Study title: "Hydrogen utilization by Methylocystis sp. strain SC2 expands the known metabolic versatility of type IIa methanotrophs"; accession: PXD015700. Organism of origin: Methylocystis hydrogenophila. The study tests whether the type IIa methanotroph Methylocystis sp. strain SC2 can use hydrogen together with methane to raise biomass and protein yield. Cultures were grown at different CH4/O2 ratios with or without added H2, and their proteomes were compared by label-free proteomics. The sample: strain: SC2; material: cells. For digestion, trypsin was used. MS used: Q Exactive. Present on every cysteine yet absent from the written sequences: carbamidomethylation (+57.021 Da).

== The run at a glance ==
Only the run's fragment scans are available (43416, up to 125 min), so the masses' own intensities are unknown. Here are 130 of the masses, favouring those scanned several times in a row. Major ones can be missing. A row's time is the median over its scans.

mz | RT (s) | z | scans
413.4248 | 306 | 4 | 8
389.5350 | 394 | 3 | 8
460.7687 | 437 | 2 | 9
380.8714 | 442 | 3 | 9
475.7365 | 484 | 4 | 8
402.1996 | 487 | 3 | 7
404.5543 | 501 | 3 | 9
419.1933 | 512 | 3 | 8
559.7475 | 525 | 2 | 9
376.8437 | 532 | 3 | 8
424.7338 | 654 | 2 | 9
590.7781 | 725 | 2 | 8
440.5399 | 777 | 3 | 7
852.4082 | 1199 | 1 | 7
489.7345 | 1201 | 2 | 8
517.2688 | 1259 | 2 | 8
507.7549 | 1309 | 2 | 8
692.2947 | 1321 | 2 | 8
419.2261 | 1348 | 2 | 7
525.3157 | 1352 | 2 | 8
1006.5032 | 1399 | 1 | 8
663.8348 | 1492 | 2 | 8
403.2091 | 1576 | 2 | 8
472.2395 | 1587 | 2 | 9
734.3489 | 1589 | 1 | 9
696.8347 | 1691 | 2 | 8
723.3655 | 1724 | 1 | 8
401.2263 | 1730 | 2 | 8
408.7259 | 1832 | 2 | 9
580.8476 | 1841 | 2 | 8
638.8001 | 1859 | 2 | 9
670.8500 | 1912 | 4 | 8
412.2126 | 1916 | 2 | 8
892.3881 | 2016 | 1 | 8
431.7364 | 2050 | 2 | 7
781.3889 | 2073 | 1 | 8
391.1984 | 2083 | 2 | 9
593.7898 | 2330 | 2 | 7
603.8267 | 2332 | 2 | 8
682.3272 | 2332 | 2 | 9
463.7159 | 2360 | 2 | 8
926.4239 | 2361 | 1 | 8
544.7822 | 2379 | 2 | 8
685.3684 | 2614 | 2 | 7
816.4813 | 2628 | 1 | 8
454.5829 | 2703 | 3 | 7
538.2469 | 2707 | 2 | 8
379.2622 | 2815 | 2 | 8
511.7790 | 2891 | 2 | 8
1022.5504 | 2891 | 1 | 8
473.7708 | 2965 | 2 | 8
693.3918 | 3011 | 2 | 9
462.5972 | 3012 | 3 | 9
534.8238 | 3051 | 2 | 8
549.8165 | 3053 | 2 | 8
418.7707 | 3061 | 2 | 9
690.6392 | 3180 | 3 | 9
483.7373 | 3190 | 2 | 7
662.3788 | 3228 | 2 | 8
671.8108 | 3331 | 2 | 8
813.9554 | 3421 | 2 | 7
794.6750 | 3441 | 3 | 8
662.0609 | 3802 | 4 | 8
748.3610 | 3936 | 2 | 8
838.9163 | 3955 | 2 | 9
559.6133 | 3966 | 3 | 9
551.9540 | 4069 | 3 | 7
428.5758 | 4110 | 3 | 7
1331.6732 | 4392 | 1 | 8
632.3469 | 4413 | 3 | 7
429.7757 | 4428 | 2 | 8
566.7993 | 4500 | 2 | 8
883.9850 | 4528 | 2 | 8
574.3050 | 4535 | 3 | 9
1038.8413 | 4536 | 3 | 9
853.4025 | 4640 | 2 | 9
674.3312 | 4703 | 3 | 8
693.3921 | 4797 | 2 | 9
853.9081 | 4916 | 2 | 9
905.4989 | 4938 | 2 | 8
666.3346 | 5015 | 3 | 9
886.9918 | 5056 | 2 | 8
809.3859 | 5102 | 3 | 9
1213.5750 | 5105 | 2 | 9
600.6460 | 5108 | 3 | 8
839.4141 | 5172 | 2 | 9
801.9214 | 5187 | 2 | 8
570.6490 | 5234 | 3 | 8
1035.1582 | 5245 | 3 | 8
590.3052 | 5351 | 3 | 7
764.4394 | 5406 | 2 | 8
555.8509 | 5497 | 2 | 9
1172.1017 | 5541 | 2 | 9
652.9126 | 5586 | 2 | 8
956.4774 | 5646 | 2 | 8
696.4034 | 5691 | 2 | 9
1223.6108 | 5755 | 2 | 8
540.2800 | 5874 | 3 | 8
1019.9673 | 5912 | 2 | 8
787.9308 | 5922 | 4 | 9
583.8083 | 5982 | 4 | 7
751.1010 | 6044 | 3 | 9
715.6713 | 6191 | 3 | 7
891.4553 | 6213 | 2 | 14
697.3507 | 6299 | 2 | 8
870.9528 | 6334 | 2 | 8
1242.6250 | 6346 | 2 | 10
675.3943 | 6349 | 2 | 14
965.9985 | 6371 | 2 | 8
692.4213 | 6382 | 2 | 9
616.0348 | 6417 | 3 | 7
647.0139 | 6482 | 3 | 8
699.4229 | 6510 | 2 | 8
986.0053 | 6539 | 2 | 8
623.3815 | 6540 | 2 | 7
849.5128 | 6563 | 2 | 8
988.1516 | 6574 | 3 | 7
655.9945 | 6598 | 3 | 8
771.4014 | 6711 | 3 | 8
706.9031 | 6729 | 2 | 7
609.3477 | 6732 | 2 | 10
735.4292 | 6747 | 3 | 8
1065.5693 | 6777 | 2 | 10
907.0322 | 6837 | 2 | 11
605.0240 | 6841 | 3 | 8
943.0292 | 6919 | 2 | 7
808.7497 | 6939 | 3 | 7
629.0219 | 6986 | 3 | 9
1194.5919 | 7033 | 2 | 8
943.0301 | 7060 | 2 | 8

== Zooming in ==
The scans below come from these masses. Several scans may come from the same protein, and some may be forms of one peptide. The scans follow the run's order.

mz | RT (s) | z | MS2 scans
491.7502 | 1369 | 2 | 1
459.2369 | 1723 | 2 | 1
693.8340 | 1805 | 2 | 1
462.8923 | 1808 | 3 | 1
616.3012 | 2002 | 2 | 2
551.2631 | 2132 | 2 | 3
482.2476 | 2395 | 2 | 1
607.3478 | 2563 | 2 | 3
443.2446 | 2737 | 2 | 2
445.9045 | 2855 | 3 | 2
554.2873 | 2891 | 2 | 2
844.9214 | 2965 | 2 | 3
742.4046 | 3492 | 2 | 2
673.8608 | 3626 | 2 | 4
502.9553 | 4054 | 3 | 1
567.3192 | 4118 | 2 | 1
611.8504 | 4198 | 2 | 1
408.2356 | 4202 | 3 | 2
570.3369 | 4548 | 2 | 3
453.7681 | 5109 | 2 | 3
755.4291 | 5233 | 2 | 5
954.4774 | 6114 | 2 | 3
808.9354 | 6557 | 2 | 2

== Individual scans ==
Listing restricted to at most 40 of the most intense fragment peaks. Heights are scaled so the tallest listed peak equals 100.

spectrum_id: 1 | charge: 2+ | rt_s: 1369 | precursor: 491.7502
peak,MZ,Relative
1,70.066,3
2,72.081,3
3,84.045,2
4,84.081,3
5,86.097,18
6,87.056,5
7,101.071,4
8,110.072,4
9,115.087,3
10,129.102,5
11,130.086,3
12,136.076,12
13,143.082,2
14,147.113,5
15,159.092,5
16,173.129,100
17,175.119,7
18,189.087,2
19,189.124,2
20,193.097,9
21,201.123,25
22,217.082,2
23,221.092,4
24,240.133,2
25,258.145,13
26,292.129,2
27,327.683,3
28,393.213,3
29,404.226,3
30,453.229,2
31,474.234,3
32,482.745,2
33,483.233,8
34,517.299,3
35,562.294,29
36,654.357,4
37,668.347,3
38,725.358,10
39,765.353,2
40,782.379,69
Assignments:
mz,ion
175.119,y1 +R
404.226,y3 +TQ
562.294,y5 +AS
725.358,y6 +Y
782.379,y7 +G
201.123,b2 +SL
258.145,b3 +G
765.353,y7-NH3
240.133,b3-H2O
474.234,b5-H2O
173.129,a2
482.745,precursor-H2O 2+
483.233,precursor-NH3 2+
189.087,internal-ST
193.097,internal-GY-CO
221.092,internal-GY
292.129,internal-GYA
84.045,imm Q-NH3
86.097,imm L/I
101.071,imm Q
136.076,imm Y
Proposed peptides: {"SLGYASTQR": "almost certain, 99%"}
From: Helicase (F7D13_09115, A0ABX6EL70, Methylocystis rosea)

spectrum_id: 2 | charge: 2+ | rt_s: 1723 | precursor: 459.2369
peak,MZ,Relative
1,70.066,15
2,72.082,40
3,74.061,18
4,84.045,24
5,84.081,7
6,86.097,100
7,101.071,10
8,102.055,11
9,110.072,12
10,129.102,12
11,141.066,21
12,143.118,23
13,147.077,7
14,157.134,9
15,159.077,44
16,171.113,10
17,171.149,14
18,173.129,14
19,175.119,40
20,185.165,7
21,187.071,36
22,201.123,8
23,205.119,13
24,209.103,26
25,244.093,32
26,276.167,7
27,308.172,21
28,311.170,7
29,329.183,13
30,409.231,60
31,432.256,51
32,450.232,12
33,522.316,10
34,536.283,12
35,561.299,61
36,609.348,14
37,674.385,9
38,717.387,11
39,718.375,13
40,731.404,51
Assignments:
mz,ion
175.119,y1 +R
276.167,y2 +T
432.256,y4 +GV
561.299,y5 +E
674.385,y6 +L
731.404,y7 +G
187.071,b2 +GE
244.093,b3 +G
329.183,y6-NH3 2+
159.077,a2
450.232,precursor-H2O 2+
143.118,internal-GL-CO
171.113,internal-GL
173.129,internal-VT-CO
201.123,internal-VT
72.082,imm V
74.061,imm T
84.045,imm E-H2O
86.097,imm L/I
102.055,imm E
Proposed peptides: {"GEGLEGVTR": "almost certain, 99%"}
From: Helicase (F7D13_09115, A0ABX6EL70, Methylocystis rosea)

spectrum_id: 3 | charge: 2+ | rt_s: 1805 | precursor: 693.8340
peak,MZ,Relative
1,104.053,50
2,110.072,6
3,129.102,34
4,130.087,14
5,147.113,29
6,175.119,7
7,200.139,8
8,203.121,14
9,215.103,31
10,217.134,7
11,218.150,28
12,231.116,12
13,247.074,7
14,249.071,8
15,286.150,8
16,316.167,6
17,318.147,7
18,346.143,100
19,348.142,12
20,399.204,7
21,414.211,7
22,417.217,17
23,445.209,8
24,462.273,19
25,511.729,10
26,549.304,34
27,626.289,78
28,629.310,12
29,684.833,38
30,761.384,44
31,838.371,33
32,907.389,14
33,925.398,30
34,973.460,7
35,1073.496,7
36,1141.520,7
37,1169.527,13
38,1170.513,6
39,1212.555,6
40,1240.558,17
Assignments:
mz,ion
147.113,y1 +K
218.150,y2 +A
462.273,y4 +PF
549.304,y5 +S
761.384,y7 +PD
973.460,y9 +PD
629.310,y11 2+ +RQ
286.150,b2 +ER
414.211,b3 +Q
626.289,b5 +PD
838.371,b7 +PD
925.398,b8 +S
511.729,b9 2+ +P
1169.527,b10 +F
1240.558,b11 +A
129.102,y1-H2O
130.087,y1-NH3
200.139,y2-H2O
907.389,b8-H2O
684.833,precursor-H2O 2+
316.167,internal-PFA
Proposed peptides: {"ERQPDPDSPFAK": "almost certain, 99%"}
From: Helicase (F7D13_09115, A0ABX6EL70, Methylocystis rosea)

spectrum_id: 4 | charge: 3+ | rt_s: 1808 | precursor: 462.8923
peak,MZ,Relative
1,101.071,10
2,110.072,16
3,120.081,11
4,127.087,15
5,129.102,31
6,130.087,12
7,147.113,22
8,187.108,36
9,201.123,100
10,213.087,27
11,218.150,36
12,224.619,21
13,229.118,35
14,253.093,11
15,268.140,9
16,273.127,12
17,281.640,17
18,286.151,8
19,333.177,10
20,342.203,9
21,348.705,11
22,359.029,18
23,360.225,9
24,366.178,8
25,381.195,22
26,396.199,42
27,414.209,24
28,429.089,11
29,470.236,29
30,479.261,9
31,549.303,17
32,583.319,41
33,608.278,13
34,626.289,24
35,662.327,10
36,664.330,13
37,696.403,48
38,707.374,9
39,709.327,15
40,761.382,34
The same neutral mass as scan 3, at another charge and at about the same time. Shared peaks include that scan's b2, b3, b5, y1, y2, y5 and y7.
Assignments:
mz,ion
147.113,y1 +K
218.150,y2 +A
549.303,y5 +SPF
664.330,y6 +D
761.382,y7 +P
381.195,y7 2+
286.151,b2 +ER
414.209,b3 +Q
626.289,b5 +PD
129.102,y1-H2O
130.087,y1-NH3
201.123,y2-NH3
268.140,b2-H2O
396.199,b3-H2O
608.278,b5-H2O
213.087,internal-PD
101.071,imm Q
120.081,imm F
Proposed peptides: {"ERQPDPDSPFAK": "almost certain, 99%"}
From: Helicase (F7D13_09115, A0ABX6EL70, Methylocystis rosea)

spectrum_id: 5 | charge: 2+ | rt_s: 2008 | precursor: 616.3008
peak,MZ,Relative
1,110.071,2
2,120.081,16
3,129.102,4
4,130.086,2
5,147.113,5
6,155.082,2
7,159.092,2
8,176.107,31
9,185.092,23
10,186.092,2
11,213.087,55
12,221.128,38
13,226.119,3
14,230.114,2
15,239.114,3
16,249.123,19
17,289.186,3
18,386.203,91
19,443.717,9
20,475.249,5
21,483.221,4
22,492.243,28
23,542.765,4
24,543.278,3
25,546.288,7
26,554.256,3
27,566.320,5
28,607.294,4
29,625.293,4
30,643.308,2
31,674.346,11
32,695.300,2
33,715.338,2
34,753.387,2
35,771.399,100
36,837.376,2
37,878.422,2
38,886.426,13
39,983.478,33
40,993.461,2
Assignments:
mz,ion
147.113,y1 +K
289.186,y3 +AA
475.249,y5 +GE
546.288,y6 +A
674.346,y8 +GA
771.399,y9 +P
386.203,y9 2+
886.426,y10 +D
443.717,y10 2+
983.478,y11 +P
492.243,y11 2+
542.765,y12 2+ +T
249.123,b2 +FT
129.102,y1-H2O
130.086,y1-NH3
753.387,y9-H2O
221.128,a2
607.294,precursor-H2O 2+
155.082,internal-PG
185.092,internal-PD-CO
213.087,internal-PD
226.119,internal-PGA
483.221,internal-PGAAGE
120.081,imm F
Proposed peptides: {"FTPDPGAAGEAAK": "almost certain, 99%"}
From: Helicase (F7D13_09115, A0ABX6EL70, Methylocystis rosea)

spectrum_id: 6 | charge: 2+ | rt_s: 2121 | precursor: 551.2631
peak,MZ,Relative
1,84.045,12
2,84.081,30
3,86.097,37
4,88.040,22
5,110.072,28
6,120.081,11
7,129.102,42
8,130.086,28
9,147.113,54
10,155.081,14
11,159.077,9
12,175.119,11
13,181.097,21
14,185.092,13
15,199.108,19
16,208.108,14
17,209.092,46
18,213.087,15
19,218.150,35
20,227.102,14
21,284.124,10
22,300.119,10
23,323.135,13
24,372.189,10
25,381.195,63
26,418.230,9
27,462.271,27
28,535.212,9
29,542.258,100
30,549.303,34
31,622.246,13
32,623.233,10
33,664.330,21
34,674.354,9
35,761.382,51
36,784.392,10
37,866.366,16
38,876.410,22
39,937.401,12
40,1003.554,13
Relative to scan 3, the neutral mass is about 285.14 Da lighter. The peaks in common include that scan's y1, y2, y4, y5 and y7.
Assignments:
mz,ion
147.113,y1 +K
218.150,y2 +A
462.271,y4 +PF
549.303,y5 +S
664.330,y6 +D
761.382,y7 +P
381.195,y7 2+
876.410,y8 +D
129.102,y1-H2O
130.086,y1-NH3
372.189,y7-H2O 2+
208.108,b2-H2O
209.092,b2-NH3
323.135,b3-H2O
535.212,b5-H2O
622.246,b6-H2O
623.233,b6-NH3
866.366,b8-H2O
937.401,b9-H2O
542.258,precursor-H2O 2+
185.092,internal-SP
213.087,internal-PD
300.119,internal-PDS
84.045,imm Q-NH3
84.081,imm K-NH3
88.040,imm D
120.081,imm F
Proposed peptides: {"QPDPDSPFAK": "almost certain, 99%"}
From: Helicase (F7D13_09115, A0ABX6EL70, Methylocystis rosea)

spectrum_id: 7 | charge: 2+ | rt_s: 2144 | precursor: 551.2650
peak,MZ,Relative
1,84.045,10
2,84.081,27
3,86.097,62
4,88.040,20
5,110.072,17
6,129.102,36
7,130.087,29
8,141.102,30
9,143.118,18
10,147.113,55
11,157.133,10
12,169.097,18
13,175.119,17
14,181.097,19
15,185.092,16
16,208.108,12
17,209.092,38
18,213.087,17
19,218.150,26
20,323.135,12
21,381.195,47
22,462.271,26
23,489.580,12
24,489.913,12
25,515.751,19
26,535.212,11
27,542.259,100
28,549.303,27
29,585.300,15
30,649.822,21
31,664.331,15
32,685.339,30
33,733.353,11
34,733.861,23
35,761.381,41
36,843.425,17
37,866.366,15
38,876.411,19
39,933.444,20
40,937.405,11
Same precursor as scan 6 and at about the same time. The peaks in common include scan 6's y1, y2, y4, y5, y6, y7, y7 2+ and y8.
Assignments:
mz,ion
147.113,y1 +K
218.150,y2 +A
462.271,y4 +PF
549.303,y5 +S
664.331,y6 +D
761.381,y7 +P
381.195,y7 2+
876.411,y8 +D
129.102,y1-H2O
130.087,y1-NH3
208.108,b2-H2O
209.092,b2-NH3
323.135,b3-H2O
535.212,b5-H2O
866.366,b8-H2O
937.405,b9-H2O
542.259,precursor-H2O 2+
185.092,internal-SP
213.087,internal-PD
84.045,imm Q-NH3
84.081,imm K-NH3
88.040,imm D
Proposed peptides: {"QPDPDSPFAK": "almost certain, 99%"}
From: Helicase (F7D13_09115, A0ABX6EL70, Methylocystis rosea)

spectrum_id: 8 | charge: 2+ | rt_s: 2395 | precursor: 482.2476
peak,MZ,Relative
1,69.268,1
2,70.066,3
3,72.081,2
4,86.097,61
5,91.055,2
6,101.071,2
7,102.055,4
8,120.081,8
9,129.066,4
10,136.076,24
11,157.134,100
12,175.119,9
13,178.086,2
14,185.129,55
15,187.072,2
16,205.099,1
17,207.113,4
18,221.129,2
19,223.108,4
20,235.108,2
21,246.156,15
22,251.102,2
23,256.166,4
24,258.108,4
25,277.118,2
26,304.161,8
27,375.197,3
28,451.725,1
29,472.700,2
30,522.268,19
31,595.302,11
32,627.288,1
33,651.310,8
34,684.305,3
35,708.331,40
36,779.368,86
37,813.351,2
Assignments:
mz,ion
175.119,y1 +R
246.156,y2 +A
375.197,y3 +E
522.268,y4 +F
651.310,y5 +E
708.331,y6 +G
779.368,y7 +A
185.129,b2 +AL
256.166,b3 +A
157.134,a2
101.071,internal-AG-CO
129.066,internal-AG
187.072,internal-GE
258.108,internal-AGE
277.118,internal-EF
86.097,imm L/I
102.055,imm E
120.081,imm F
Proposed peptides: {"ALAGEFEAR": "almost certain, 99%"}
From: Helicase (F7D13_09115, A0ABX6EL70, Methylocystis rosea)

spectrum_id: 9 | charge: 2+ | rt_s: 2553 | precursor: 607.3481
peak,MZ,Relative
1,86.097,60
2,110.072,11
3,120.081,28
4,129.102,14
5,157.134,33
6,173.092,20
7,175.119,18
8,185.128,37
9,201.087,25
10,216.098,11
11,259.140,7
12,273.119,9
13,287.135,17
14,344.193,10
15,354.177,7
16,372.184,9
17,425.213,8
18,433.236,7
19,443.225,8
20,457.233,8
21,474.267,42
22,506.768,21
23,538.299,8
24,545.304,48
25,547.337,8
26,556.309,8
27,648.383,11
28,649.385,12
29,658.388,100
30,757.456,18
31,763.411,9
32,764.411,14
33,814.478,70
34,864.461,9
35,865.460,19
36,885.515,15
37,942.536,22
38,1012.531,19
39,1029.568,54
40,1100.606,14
Assignments:
mz,ion
175.119,y1 +R
474.267,y4 +PTT
545.304,y5 +A
658.388,y6 +L
757.456,y7 +V
814.478,y8 +G
885.515,y9 +A
942.536,y10 +G
1029.568,y11 +S
1100.606,y12 +A
185.128,b2 +IA
556.309,b7
259.140,y2-NH3
538.299,b7-H2O
157.134,a2
216.098,internal-ASG
273.119,internal-SGAG
287.135,internal-ASGA
86.097,imm L/I
Proposed peptides: {"IASGAGVLAPTTR": "almost certain, 99%"}
From: Helicase (F7D13_09115, A0ABX6EL70, Methylocystis rosea)

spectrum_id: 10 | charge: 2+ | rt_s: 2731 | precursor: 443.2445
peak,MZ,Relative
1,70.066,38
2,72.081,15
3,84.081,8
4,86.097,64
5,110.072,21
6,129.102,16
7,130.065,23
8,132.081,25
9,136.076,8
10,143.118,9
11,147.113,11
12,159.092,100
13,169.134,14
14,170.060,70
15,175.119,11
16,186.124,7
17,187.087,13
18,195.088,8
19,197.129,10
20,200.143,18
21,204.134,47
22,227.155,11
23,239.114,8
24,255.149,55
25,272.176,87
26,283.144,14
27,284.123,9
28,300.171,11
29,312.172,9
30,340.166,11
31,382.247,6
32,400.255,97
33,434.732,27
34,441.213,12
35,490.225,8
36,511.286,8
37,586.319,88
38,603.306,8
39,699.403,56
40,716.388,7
Assignments:
mz,ion
147.113,y1 +K
204.134,y2 +G
400.255,y4 +PV
586.319,y6 +GE
699.403,y7 +L
300.171,b2 +WL
129.102,y1-H2O
186.124,y2-H2O
382.247,y4-H2O
511.286,y5-H2O
272.176,a2
434.732,precursor-NH3 2+
169.134,internal-PV-CO
197.129,internal-PV
284.123,internal-GEP
70.066,imm P
72.081,imm V
84.081,imm K-NH3
86.097,imm L/I
159.092,imm W
Proposed peptides: {"WLGEPVGK": "almost certain, 99%"}
From: Helicase (F7D13_09115, A0ABX6EL70, Methylocystis rosea)

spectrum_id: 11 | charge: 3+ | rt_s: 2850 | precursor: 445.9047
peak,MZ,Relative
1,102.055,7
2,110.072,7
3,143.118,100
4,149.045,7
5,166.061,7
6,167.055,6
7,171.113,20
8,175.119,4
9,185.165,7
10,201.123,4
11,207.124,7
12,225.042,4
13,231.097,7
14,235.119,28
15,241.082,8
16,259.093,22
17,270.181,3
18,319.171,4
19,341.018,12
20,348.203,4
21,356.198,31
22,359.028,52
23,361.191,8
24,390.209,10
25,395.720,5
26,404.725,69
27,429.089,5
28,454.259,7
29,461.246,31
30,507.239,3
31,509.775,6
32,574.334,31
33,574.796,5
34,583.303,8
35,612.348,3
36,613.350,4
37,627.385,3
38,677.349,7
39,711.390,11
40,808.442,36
Assignments:
mz,ion
175.119,y1 +R
319.171,y3 +SG
390.209,y4 +A
461.246,y5 +A
574.334,y6 +L
711.390,y7 +H
356.198,y7 2+
808.442,y8 +P
404.725,y8 2+
454.259,y9 2+ +V
583.303,y11 2+ +EE
171.113,b2 +GL
395.720,y8-H2O 2+
509.775,y10-H2O 2+
143.118,a2
207.124,internal-PH-CO
231.097,internal-EE-CO
235.119,internal-PH
241.082,internal-EE-H2O
259.093,internal-EE
348.203,internal-PHL
102.055,imm E
110.072,imm H
Proposed peptides: {"GLEEVPHLAASGR": "almost certain, 99%"}
From: Helicase (F7D13_09115, A0ABX6EL70, Methylocystis rosea)

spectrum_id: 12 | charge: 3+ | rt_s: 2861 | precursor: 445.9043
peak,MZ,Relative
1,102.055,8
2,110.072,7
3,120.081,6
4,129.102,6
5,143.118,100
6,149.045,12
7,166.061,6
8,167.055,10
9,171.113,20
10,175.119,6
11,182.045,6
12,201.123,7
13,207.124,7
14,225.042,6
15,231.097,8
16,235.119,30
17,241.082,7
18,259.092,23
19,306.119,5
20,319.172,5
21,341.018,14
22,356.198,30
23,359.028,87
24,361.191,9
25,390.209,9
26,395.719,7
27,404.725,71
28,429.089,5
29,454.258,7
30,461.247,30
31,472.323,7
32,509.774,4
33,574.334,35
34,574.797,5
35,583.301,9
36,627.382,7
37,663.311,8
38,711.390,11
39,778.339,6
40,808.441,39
The same precursor as scan 11 and at about the same time. Recurring here: that scan's y5, y6, y7, y7 2+, y8, y8 2+, y9 2+ and y11 2+.
Assignments:
mz,ion
175.119,y1 +R
319.172,y3 +SG
390.209,y4 +A
461.247,y5 +A
574.334,y6 +L
711.390,y7 +H
356.198,y7 2+
808.441,y8 +P
404.725,y8 2+
454.258,y9 2+ +V
583.301,y11 2+ +EE
171.113,b2 +GL
395.719,y8-H2O 2+
509.774,y10-H2O 2+
143.118,a2
207.124,internal-PH-CO
231.097,internal-EE-CO
235.119,internal-PH
241.082,internal-EE-H2O
259.092,internal-EE
102.055,imm E
110.072,imm H
Proposed peptides: {"GLEEVPHLAASGR": "almost certain, 99%"}
From: Helicase (F7D13_09115, A0ABX6EL70, Methylocystis rosea)

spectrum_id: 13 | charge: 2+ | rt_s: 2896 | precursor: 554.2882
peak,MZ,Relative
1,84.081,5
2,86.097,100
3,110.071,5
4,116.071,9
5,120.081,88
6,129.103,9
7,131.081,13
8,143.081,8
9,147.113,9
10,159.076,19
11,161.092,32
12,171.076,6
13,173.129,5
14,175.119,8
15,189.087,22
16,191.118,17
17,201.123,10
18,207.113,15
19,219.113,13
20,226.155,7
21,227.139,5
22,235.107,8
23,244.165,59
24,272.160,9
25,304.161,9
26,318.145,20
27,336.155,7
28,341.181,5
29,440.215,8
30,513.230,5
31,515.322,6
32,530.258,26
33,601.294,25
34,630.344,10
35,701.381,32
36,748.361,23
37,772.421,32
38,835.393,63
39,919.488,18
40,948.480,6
Assignments:
mz,ion
147.113,y1 +K
244.165,y2 +P
515.322,y5 +ASI
630.344,y6 +D
701.381,y7 +A
772.421,y8 +A
919.488,y9 +F
189.087,b2 +TS
336.155,b3 +F
129.103,y1-H2O
226.155,y2-H2O
227.139,y2-NH3
171.076,b2-H2O
318.145,b3-H2O
161.092,a2
131.081,internal-AS-CO
143.081,internal-AA
159.076,internal-AS
173.129,internal-SI-CO
191.118,internal-FA-CO
201.123,internal-SI
207.113,internal-SF-CO
219.113,internal-FA
235.107,internal-SF
272.160,internal-ASI
84.081,imm K-NH3
86.097,imm L/I
120.081,imm F
Proposed peptides: {"TSFAADASIPK": "almost certain, 99%"}
From: Helicase (F7D13_09115, A0ABX6EL70, Methylocystis rosea)

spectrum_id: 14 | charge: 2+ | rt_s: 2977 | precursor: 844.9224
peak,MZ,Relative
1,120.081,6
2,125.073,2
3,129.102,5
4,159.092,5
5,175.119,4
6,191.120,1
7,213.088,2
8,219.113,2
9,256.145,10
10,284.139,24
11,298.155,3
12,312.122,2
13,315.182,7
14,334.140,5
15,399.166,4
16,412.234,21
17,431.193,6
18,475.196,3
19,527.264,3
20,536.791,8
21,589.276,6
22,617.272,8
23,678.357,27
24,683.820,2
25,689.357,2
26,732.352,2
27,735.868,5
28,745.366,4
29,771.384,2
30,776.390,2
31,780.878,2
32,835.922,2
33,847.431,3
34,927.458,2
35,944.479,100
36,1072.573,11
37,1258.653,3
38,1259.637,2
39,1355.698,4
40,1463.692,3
Assignments:
mz,ion
689.357,y7
776.390,y8 +S
847.431,y9 +A
944.479,y10 +P
1072.573,y11 +K
536.791,y11 2+
1258.653,y12 +W
1355.698,y13 +P
678.357,y13 2+
735.868,y14 2+ +D
771.384,y15 2+ +A
219.113,b2 +FA
334.140,b3 +D
431.193,b4 +P
617.272,b5 +W
745.366,b6 +K
412.234,y4-H2O
927.458,y10-NH3
191.120,a2
589.276,a5
835.922,precursor-H2O 2+
213.088,internal-DP
256.145,internal-PW-CO
284.139,internal-PW
315.182,internal-WK
399.166,internal-DPW
527.264,internal-DPWK
120.081,imm F
159.092,imm W
Proposed peptides: {"FADPWKPASTASGPSR[+14.0157]": "less likely, 25%"}
From: Di-heme enzyme (F7D13_10785, A0ABX6EK03, Methylocystis rosea), if the peptide is right

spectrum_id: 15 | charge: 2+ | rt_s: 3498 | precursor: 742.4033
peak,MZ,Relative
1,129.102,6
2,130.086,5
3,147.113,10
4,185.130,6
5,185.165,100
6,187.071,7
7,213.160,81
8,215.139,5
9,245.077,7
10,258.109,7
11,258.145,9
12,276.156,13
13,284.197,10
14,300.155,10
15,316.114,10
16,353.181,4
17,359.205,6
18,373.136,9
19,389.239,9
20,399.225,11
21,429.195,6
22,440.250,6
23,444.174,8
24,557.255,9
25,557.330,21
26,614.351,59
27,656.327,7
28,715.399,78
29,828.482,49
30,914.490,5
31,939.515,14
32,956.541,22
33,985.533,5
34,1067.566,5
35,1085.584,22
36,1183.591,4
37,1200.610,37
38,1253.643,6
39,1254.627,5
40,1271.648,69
Assignments:
mz,ion
147.113,y1 +K
276.156,y2 +E
389.239,y3 +L
557.330,y5 +PA
614.351,y6 +G
715.399,y7 +T
828.482,y8 +L
956.541,y9 +Q
1085.584,y10 +E
1200.610,y11 +D
1271.648,y12 +A
213.160,b2 +VL
284.197,b3 +A
399.225,b4 +D
656.327,b6 +EQ
129.102,y1-H2O
130.086,y1-NH3
258.145,y2-H2O
939.515,y9-NH3
1067.566,y10-H2O
1183.591,y11-NH3
1253.643,y12-H2O
1254.627,y12-NH3
185.165,a2
185.130,internal-LA
187.071,internal-AD
215.139,internal-LT
245.077,internal-DE
258.109,internal-EQ
300.155,internal-LAD
316.114,internal-ADE
373.136,internal-DEQ
429.195,internal-LADE
444.174,internal-ADEQ
Proposed peptides: {"VLADEQLTGPALEK": "almost certain, 99%"}
From: Helicase (F7D13_09115, A0ABX6EL70, Methylocystis rosea)

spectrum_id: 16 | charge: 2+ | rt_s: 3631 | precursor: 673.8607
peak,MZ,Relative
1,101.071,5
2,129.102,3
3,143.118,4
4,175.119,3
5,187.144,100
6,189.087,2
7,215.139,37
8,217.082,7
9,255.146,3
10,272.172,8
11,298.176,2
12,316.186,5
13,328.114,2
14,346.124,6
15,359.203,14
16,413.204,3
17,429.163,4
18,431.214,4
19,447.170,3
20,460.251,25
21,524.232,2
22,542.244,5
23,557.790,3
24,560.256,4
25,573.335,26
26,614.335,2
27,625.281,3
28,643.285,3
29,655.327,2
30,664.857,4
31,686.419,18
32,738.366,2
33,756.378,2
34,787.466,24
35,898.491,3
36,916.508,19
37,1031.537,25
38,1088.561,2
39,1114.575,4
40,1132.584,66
Assignments: -
Proposed peptides: no confident match

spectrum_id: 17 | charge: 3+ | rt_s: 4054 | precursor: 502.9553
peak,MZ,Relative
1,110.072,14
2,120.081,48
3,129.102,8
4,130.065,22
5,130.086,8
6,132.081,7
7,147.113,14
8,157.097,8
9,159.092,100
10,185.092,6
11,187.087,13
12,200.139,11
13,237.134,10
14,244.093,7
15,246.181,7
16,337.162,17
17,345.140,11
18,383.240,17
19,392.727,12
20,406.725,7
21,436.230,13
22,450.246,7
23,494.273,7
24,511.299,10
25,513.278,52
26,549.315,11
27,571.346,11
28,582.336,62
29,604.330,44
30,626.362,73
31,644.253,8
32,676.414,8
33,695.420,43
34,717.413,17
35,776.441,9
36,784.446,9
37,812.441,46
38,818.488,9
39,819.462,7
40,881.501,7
Assignments:
mz,ion
147.113,y1 +K
246.181,y2 +V
383.240,y3 +H
511.299,y4 +Q
582.336,y5 +A
695.420,y6 +L
881.501,y7 +W
513.278,b4
626.362,b5 +L
812.441,b6 +W
406.725,b6 2+
129.102,y1-H2O
130.086,y1-NH3
494.273,y4-NH3
784.446,a6
237.134,internal-HV
337.162,internal-AQH
436.230,internal-AQHV
450.246,internal-LAQH
110.072,imm H
159.092,imm W
Proposed peptides: {"QRLDLWLAQHVK": "almost certain, 99%"}
From: Helicase (F7D13_09115, A0ABX6EL70, Methylocystis rosea)

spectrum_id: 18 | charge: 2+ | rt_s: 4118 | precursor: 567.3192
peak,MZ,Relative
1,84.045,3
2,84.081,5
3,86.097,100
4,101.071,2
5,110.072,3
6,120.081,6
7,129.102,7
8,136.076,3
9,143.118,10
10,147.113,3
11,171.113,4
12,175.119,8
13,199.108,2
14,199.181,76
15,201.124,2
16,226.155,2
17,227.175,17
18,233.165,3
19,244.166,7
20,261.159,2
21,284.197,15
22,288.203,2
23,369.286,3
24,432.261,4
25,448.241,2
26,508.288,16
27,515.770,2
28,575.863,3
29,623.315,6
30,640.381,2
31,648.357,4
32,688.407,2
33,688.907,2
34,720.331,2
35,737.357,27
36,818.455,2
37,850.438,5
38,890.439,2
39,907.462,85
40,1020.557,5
Assignments:
mz,ion
175.119,y1 +R
288.203,y2 +L
508.288,y4 +GY
623.315,y5 +D
737.357,y6 +N
850.438,y7 +I
907.462,y8 +G
1020.557,y9 +I
227.175,b2 +LI
284.197,b3 +G
720.331,y6-NH3
890.439,y8-NH3
199.181,a2
143.118,internal-IG-CO
171.113,internal-IG
86.097,imm L/I
136.076,imm Y
Proposed peptides: {"LIGINDGYLR": "almost certain, 99%"}
From: Plasmid partitioning protein RepA (repA, A0ABX6ENY1, Methylocystis rosea)

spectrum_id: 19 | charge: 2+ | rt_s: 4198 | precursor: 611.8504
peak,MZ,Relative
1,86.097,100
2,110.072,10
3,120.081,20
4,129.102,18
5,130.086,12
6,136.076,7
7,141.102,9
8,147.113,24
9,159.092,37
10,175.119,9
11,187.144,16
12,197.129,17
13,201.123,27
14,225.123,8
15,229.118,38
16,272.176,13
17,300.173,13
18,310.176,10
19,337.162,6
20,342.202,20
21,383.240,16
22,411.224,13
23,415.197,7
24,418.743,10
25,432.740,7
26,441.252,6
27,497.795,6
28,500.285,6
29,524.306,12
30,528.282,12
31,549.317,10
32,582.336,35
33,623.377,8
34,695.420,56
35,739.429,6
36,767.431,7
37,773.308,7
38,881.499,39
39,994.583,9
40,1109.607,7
Relative to scan 17, this peptide measures about 284.16 Da lighter. Recurring here: that scan's y1, y3, y5, y6 and y7. Shifted by that mass: that scan's b4 to 229.118 (b2 here), b5 to 342.202 (b3 here), b6 to 528.282 (b4 here).
Assignments:
mz,ion
147.113,y1 +K
383.240,y3 +HV
582.336,y5 +AQ
695.420,y6 +L
881.499,y7 +W
441.252,y7 2+
994.583,y8 +L
497.795,y8 2+
1109.607,y9 +D
229.118,b2 +LD
342.202,b3 +L
528.282,b4 +W
129.102,y1-H2O
130.086,y1-NH3
432.740,y7-NH3 2+
201.123,a2
500.285,a4
272.176,internal-LW-CO
300.173,internal-LW
337.162,internal-AQH
415.197,internal-DLW
86.097,imm L/I
110.072,imm H
159.092,imm W
Proposed peptides: {"LDLWLAQHVK": "almost certain, 99%"}
From: Helicase (F7D13_09115, A0ABX6EL70, Methylocystis rosea)

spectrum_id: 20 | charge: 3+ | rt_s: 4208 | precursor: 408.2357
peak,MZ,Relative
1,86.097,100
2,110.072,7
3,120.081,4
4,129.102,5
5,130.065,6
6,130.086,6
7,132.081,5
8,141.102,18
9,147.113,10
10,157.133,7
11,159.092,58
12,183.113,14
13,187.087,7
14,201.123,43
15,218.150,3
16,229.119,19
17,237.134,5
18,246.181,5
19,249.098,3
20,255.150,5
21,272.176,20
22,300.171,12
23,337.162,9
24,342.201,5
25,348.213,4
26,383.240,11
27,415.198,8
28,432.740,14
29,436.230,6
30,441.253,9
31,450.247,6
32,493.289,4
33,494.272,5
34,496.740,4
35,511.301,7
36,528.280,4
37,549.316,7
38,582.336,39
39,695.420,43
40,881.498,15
Same neutral mass as scan 19, at another charge and at about the same time. Recurring here: that scan's b3, b4, y1, y3, y5, y6, y7 and y7 2+.
Assignments:
mz,ion
147.113,y1 +K
246.181,y2 +V
383.240,y3 +H
511.301,y4 +Q
582.336,y5 +A
695.420,y6 +L
348.213,y6 2+
881.498,y7 +W
441.253,y7 2+
229.119,b2 +LD
342.201,b3 +L
528.280,b4 +W
129.102,y1-H2O
130.086,y1-NH3
493.289,y4-H2O
494.272,y4-NH3
432.740,y7-NH3 2+
201.123,a2
237.134,internal-HV
272.176,internal-LW-CO
300.171,internal-LW
337.162,internal-AQH
415.198,internal-DLW
436.230,internal-AQHV
450.247,internal-LAQH
86.097,imm L/I
110.072,imm H
159.092,imm W
Proposed peptides: {"LDLWLAQHVK": "almost certain, 99%"}
From: Helicase (F7D13_09115, A0ABX6EL70, Methylocystis rosea)

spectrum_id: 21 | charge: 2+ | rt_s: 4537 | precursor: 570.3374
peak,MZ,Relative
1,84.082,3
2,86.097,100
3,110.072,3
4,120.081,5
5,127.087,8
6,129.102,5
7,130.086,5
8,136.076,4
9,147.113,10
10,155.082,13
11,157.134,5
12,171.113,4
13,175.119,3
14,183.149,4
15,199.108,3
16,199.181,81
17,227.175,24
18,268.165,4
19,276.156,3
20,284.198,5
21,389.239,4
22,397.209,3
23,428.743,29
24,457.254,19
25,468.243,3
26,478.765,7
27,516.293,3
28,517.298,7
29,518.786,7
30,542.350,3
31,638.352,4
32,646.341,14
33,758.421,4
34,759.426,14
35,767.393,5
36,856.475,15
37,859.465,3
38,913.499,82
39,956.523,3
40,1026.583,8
Assignments:
mz,ion
147.113,y1 +K
276.156,y2 +E
389.239,y3 +L
517.298,y4 +Q
646.341,y5 +E
759.426,y6 +L
856.475,y7 +P
428.743,y7 2+
913.499,y8 +G
457.254,y8 2+
1026.583,y9 +L
227.175,b2 +LL
284.198,b3 +G
129.102,y1-H2O
130.086,y1-NH3
199.181,a2
127.087,internal-GP-CO
155.082,internal-GP
171.113,internal-LG
268.165,internal-LGP
397.209,internal-GPLE
468.243,internal-PLEQ
84.082,imm K-NH3
86.097,imm L/I
Proposed peptides: {"LLGPLEQLEK": "almost certain, 99%"}
From: Helicase (F7D13_09115, A0ABX6EL70, Methylocystis rosea)

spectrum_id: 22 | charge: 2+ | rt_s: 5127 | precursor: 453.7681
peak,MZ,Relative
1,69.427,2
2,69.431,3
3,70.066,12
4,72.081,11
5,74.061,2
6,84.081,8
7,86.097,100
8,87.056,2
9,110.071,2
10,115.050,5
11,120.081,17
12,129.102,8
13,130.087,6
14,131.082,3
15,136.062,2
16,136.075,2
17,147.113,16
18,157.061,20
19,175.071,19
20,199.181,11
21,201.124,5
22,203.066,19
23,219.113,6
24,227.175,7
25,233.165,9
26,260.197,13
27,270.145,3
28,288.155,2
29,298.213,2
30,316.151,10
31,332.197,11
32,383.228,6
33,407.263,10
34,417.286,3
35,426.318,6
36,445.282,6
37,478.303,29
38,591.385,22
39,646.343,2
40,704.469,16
Assignments:
mz,ion
147.113,y1 +K
260.197,y2 +L
407.263,y3 +F
478.303,y4 +A
591.385,y5 +I
704.469,y6 +L
203.066,b2 +SD
316.151,b3 +L
129.102,y1-H2O
130.087,y1-NH3
175.071,a2
288.155,a3
199.181,internal-LI-CO
219.113,internal-AF
227.175,internal-LI
298.213,internal-LIA
332.197,internal-IAF
445.282,internal-LIAF
84.081,imm K-NH3
86.097,imm L/I
120.081,imm F
Proposed peptides: {"SDLIAFLK": "almost certain, 99%"}
From: Di-heme enzyme (F7D13_10785, A0ABX6EK03, Methylocystis rosea)

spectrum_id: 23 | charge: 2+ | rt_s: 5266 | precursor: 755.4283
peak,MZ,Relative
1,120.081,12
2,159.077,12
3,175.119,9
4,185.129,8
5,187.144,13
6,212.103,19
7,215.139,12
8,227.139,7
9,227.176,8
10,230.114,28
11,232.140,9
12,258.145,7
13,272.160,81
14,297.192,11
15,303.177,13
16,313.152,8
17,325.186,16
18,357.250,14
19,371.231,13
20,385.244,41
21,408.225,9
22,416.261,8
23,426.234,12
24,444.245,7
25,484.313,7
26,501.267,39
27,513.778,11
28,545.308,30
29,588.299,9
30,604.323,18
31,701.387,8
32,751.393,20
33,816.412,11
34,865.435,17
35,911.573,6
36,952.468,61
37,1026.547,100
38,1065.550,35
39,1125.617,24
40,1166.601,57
Assignments:
mz,ion
501.267,y4
588.299,y5 +S
701.387,y6 +L
816.412,y7 +D
1026.547,y9 +PI
513.778,y9 2+
1125.617,y10 +V
159.077,b2 +SA
272.160,b3 +L
385.244,b4 +I
484.313,b5 +V
258.145,y2-H2O
357.250,a4
185.129,internal-AL
227.176,internal-LI
313.152,internal-SPQ
426.234,internal-LSPQ
Proposed peptides: {"SALIVPIDLSPQEK": "almost certain, 99%"}
From: Di-heme enzyme (F7D13_10785, A0ABX6EK03, Methylocystis rosea)
Probably co-isolated: GATITLSNFGMIAGR/2 at m/z 754.90, with y1 175.119, b3 230.114, y2 232.140, y3 303.177, y4 416.261, b5 444.245, y6 604.323, y7 751.393, y8 865.435, y9 952.468, y10 1065.550, y11 1166.601

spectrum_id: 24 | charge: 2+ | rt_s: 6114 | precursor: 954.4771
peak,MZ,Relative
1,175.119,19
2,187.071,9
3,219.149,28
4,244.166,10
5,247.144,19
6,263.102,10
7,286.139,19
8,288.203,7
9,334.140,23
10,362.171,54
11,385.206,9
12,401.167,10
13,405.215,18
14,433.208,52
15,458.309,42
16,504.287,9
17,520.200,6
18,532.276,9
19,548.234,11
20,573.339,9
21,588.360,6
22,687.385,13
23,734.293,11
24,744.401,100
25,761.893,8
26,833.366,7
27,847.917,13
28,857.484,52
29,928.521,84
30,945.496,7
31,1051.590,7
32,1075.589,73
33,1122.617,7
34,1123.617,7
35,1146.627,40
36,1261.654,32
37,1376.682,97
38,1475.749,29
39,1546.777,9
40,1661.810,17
Assignments:
mz,ion
175.119,y1 +R
288.203,y2 +I
458.309,y4 +GL
573.339,y5 +D
687.385,y6 +N
744.401,y7 +G
857.484,y8 +L
928.521,y9 +A
1075.589,y10 +F
1146.627,y11 +A
1261.654,y12 +D
1376.682,y13 +D
1475.749,y14 +V
1546.777,y15 +A
1661.810,y16 +D
247.144,b2 +VF
362.171,b3 +D
433.208,b4 +A
532.276,b5 +V
833.366,b8 +DDA
219.149,a2
405.215,a4
187.071,internal-DA
263.102,internal-FD
286.139,internal-DAV
334.140,internal-FDA
401.167,internal-DAVD
Proposed peptides: {"VFDAVDDAFALGNDGLIR": "almost certain, 99%"}
From: Helicase (F7D13_09115, A0ABX6EL70, Methylocystis rosea)

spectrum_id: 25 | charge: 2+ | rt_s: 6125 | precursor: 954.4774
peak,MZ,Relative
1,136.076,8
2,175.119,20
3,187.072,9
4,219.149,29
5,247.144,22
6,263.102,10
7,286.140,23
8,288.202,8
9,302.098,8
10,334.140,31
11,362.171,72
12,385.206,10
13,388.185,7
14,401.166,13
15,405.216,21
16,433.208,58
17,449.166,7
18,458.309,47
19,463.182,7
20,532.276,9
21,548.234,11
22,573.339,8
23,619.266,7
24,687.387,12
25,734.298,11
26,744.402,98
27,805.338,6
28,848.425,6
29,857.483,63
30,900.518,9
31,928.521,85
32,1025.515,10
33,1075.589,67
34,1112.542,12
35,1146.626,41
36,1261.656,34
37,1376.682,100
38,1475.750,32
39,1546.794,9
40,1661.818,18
Same precursor as scan 24 and at about the same time. Recurring here: that scan's y9, y10, y11, y12, y13, y14, y15 and y16.
Assignments:
mz,ion
175.119,y1 +R
288.202,y2 +I
458.309,y4 +GL
573.339,y5 +D
744.402,y7 +GN
857.483,y8 +L
928.521,y9 +A
1075.589,y10 +F
1146.626,y11 +A
1261.656,y12 +D
1376.682,y13 +D
1475.750,y14 +V
1546.794,y15 +A
1661.818,y16 +D
247.144,b2 +VF
362.171,b3 +D
433.208,b4 +A
532.276,b5 +V
219.149,a2
405.216,a4
187.072,internal-DA
263.102,internal-FD
286.140,internal-DAV
302.098,internal-DDA
334.140,internal-FDA
401.166,internal-DAVD
449.166,internal-DDAF
Proposed peptides: {"VFDAVDDAFALGNDGLIR": "almost certain, 99%"}
From: Helicase (F7D13_09115, A0ABX6EL70, Methylocystis rosea)

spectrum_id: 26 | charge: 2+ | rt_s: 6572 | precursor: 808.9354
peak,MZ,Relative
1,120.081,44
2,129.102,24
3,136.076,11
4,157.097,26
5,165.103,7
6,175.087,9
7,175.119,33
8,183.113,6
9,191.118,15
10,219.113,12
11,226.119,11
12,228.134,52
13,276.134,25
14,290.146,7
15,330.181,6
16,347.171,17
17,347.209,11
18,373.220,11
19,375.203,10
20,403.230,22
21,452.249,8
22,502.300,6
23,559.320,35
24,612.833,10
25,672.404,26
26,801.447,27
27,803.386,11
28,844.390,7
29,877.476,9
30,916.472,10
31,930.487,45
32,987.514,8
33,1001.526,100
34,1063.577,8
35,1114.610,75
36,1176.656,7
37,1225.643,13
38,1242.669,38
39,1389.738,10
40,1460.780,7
Assignments:
mz,ion
175.119,y1 +R
290.146,y2 +D
403.230,y3 +L
502.300,y4 +V
559.320,y5 +G
672.404,y6 +L
801.447,y7 +E
930.487,y8 +E
1001.526,y9 +A
1114.610,y10 +L
1242.669,y11 +Q
1389.738,y12 +F
1460.780,y13 +A
157.097,b2 +GV
228.134,b3 +A
375.203,b4 +F
1225.643,y11-NH3
612.833,y11-H2O 2+
129.102,a2
347.209,a4
191.118,internal-AF-CO
219.113,internal-AF
276.134,internal-FQ
347.171,internal-AFQ
120.081,imm F
Proposed peptides: {"GVAFQLAEELGVLDR": "almost certain, 99%"}
From: Helicase (F7D13_09115, A0ABX6EL70, Methylocystis rosea)

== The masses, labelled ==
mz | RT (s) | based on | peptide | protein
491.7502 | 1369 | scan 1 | SLGYASTQR | Helicase (A0ABX6EL70)
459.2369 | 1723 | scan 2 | GEGLEGVTR | Helicase (A0ABX6EL70)
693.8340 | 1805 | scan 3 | ERQPDPDSPFAK | Helicase (A0ABX6EL70)
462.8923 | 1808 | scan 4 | ERQPDPDSPFAK | Helicase (A0ABX6EL70)
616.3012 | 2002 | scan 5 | FTPDPGAAGEAAK | Helicase (A0ABX6EL70)
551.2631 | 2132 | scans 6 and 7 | QPDPDSPFAK | Helicase (A0ABX6EL70)
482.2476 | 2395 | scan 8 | ALAGEFEAR | Helicase (A0ABX6EL70)
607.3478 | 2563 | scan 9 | IASGAGVLAPTTR | Helicase (A0ABX6EL70)
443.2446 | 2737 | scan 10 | WLGEPVGK | Helicase (A0ABX6EL70)
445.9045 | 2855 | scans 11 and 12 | GLEEVPHLAASGR | Helicase (A0ABX6EL70)
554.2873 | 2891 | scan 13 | TSFAADASIPK | Helicase (A0ABX6EL70)
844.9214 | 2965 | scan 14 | FADPWKPASTASGPSR[+14.0157] (only a guess) | Di-heme enzyme (A0ABX6EK03), if the peptide is right
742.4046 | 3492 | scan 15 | VLADEQLTGPALEK | Helicase (A0ABX6EL70)
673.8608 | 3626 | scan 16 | unassigned | -
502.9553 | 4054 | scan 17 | QRLDLWLAQHVK | Helicase (A0ABX6EL70)
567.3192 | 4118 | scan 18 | LIGINDGYLR | repA
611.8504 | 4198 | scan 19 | LDLWLAQHVK | Helicase (A0ABX6EL70)
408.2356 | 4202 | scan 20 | LDLWLAQHVK | Helicase (A0ABX6EL70)
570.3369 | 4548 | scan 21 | LLGPLEQLEK | Helicase (A0ABX6EL70)
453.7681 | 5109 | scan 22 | SDLIAFLK | Di-heme enzyme (A0ABX6EK03)
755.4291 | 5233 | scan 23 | SALIVPIDLSPQEK | Di-heme enzyme (A0ABX6EK03)
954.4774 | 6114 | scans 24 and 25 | VFDAVDDAFALGNDGLIR | Helicase (A0ABX6EL70)
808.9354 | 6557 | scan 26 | GVAFQLAEELGVLDR | Helicase (A0ABX6EL70)

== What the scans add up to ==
- Scans 1, 2, 3, 4, 5, 6, 7, 8, 9, 10, 11, 12, 13, 15, 17, 19, 20, 21, 24, 25 and 26: 16 peptides of Helicase (F7D13_09115, A0ABX6EL70, Methylocystis rosea). These scans cover residues 525-537, 546-554, 558-610, 613-624, 626-659, 719-742, 818-826 and 1031-1042 of its 1055 residues.
- Scans 22 and 23: 2 peptides of Di-heme enzyme (F7D13_10785, A0ABX6EK03, Methylocystis rosea). These scans cover residues 339-360 of its 392 residues. Scan 14 may belong here too.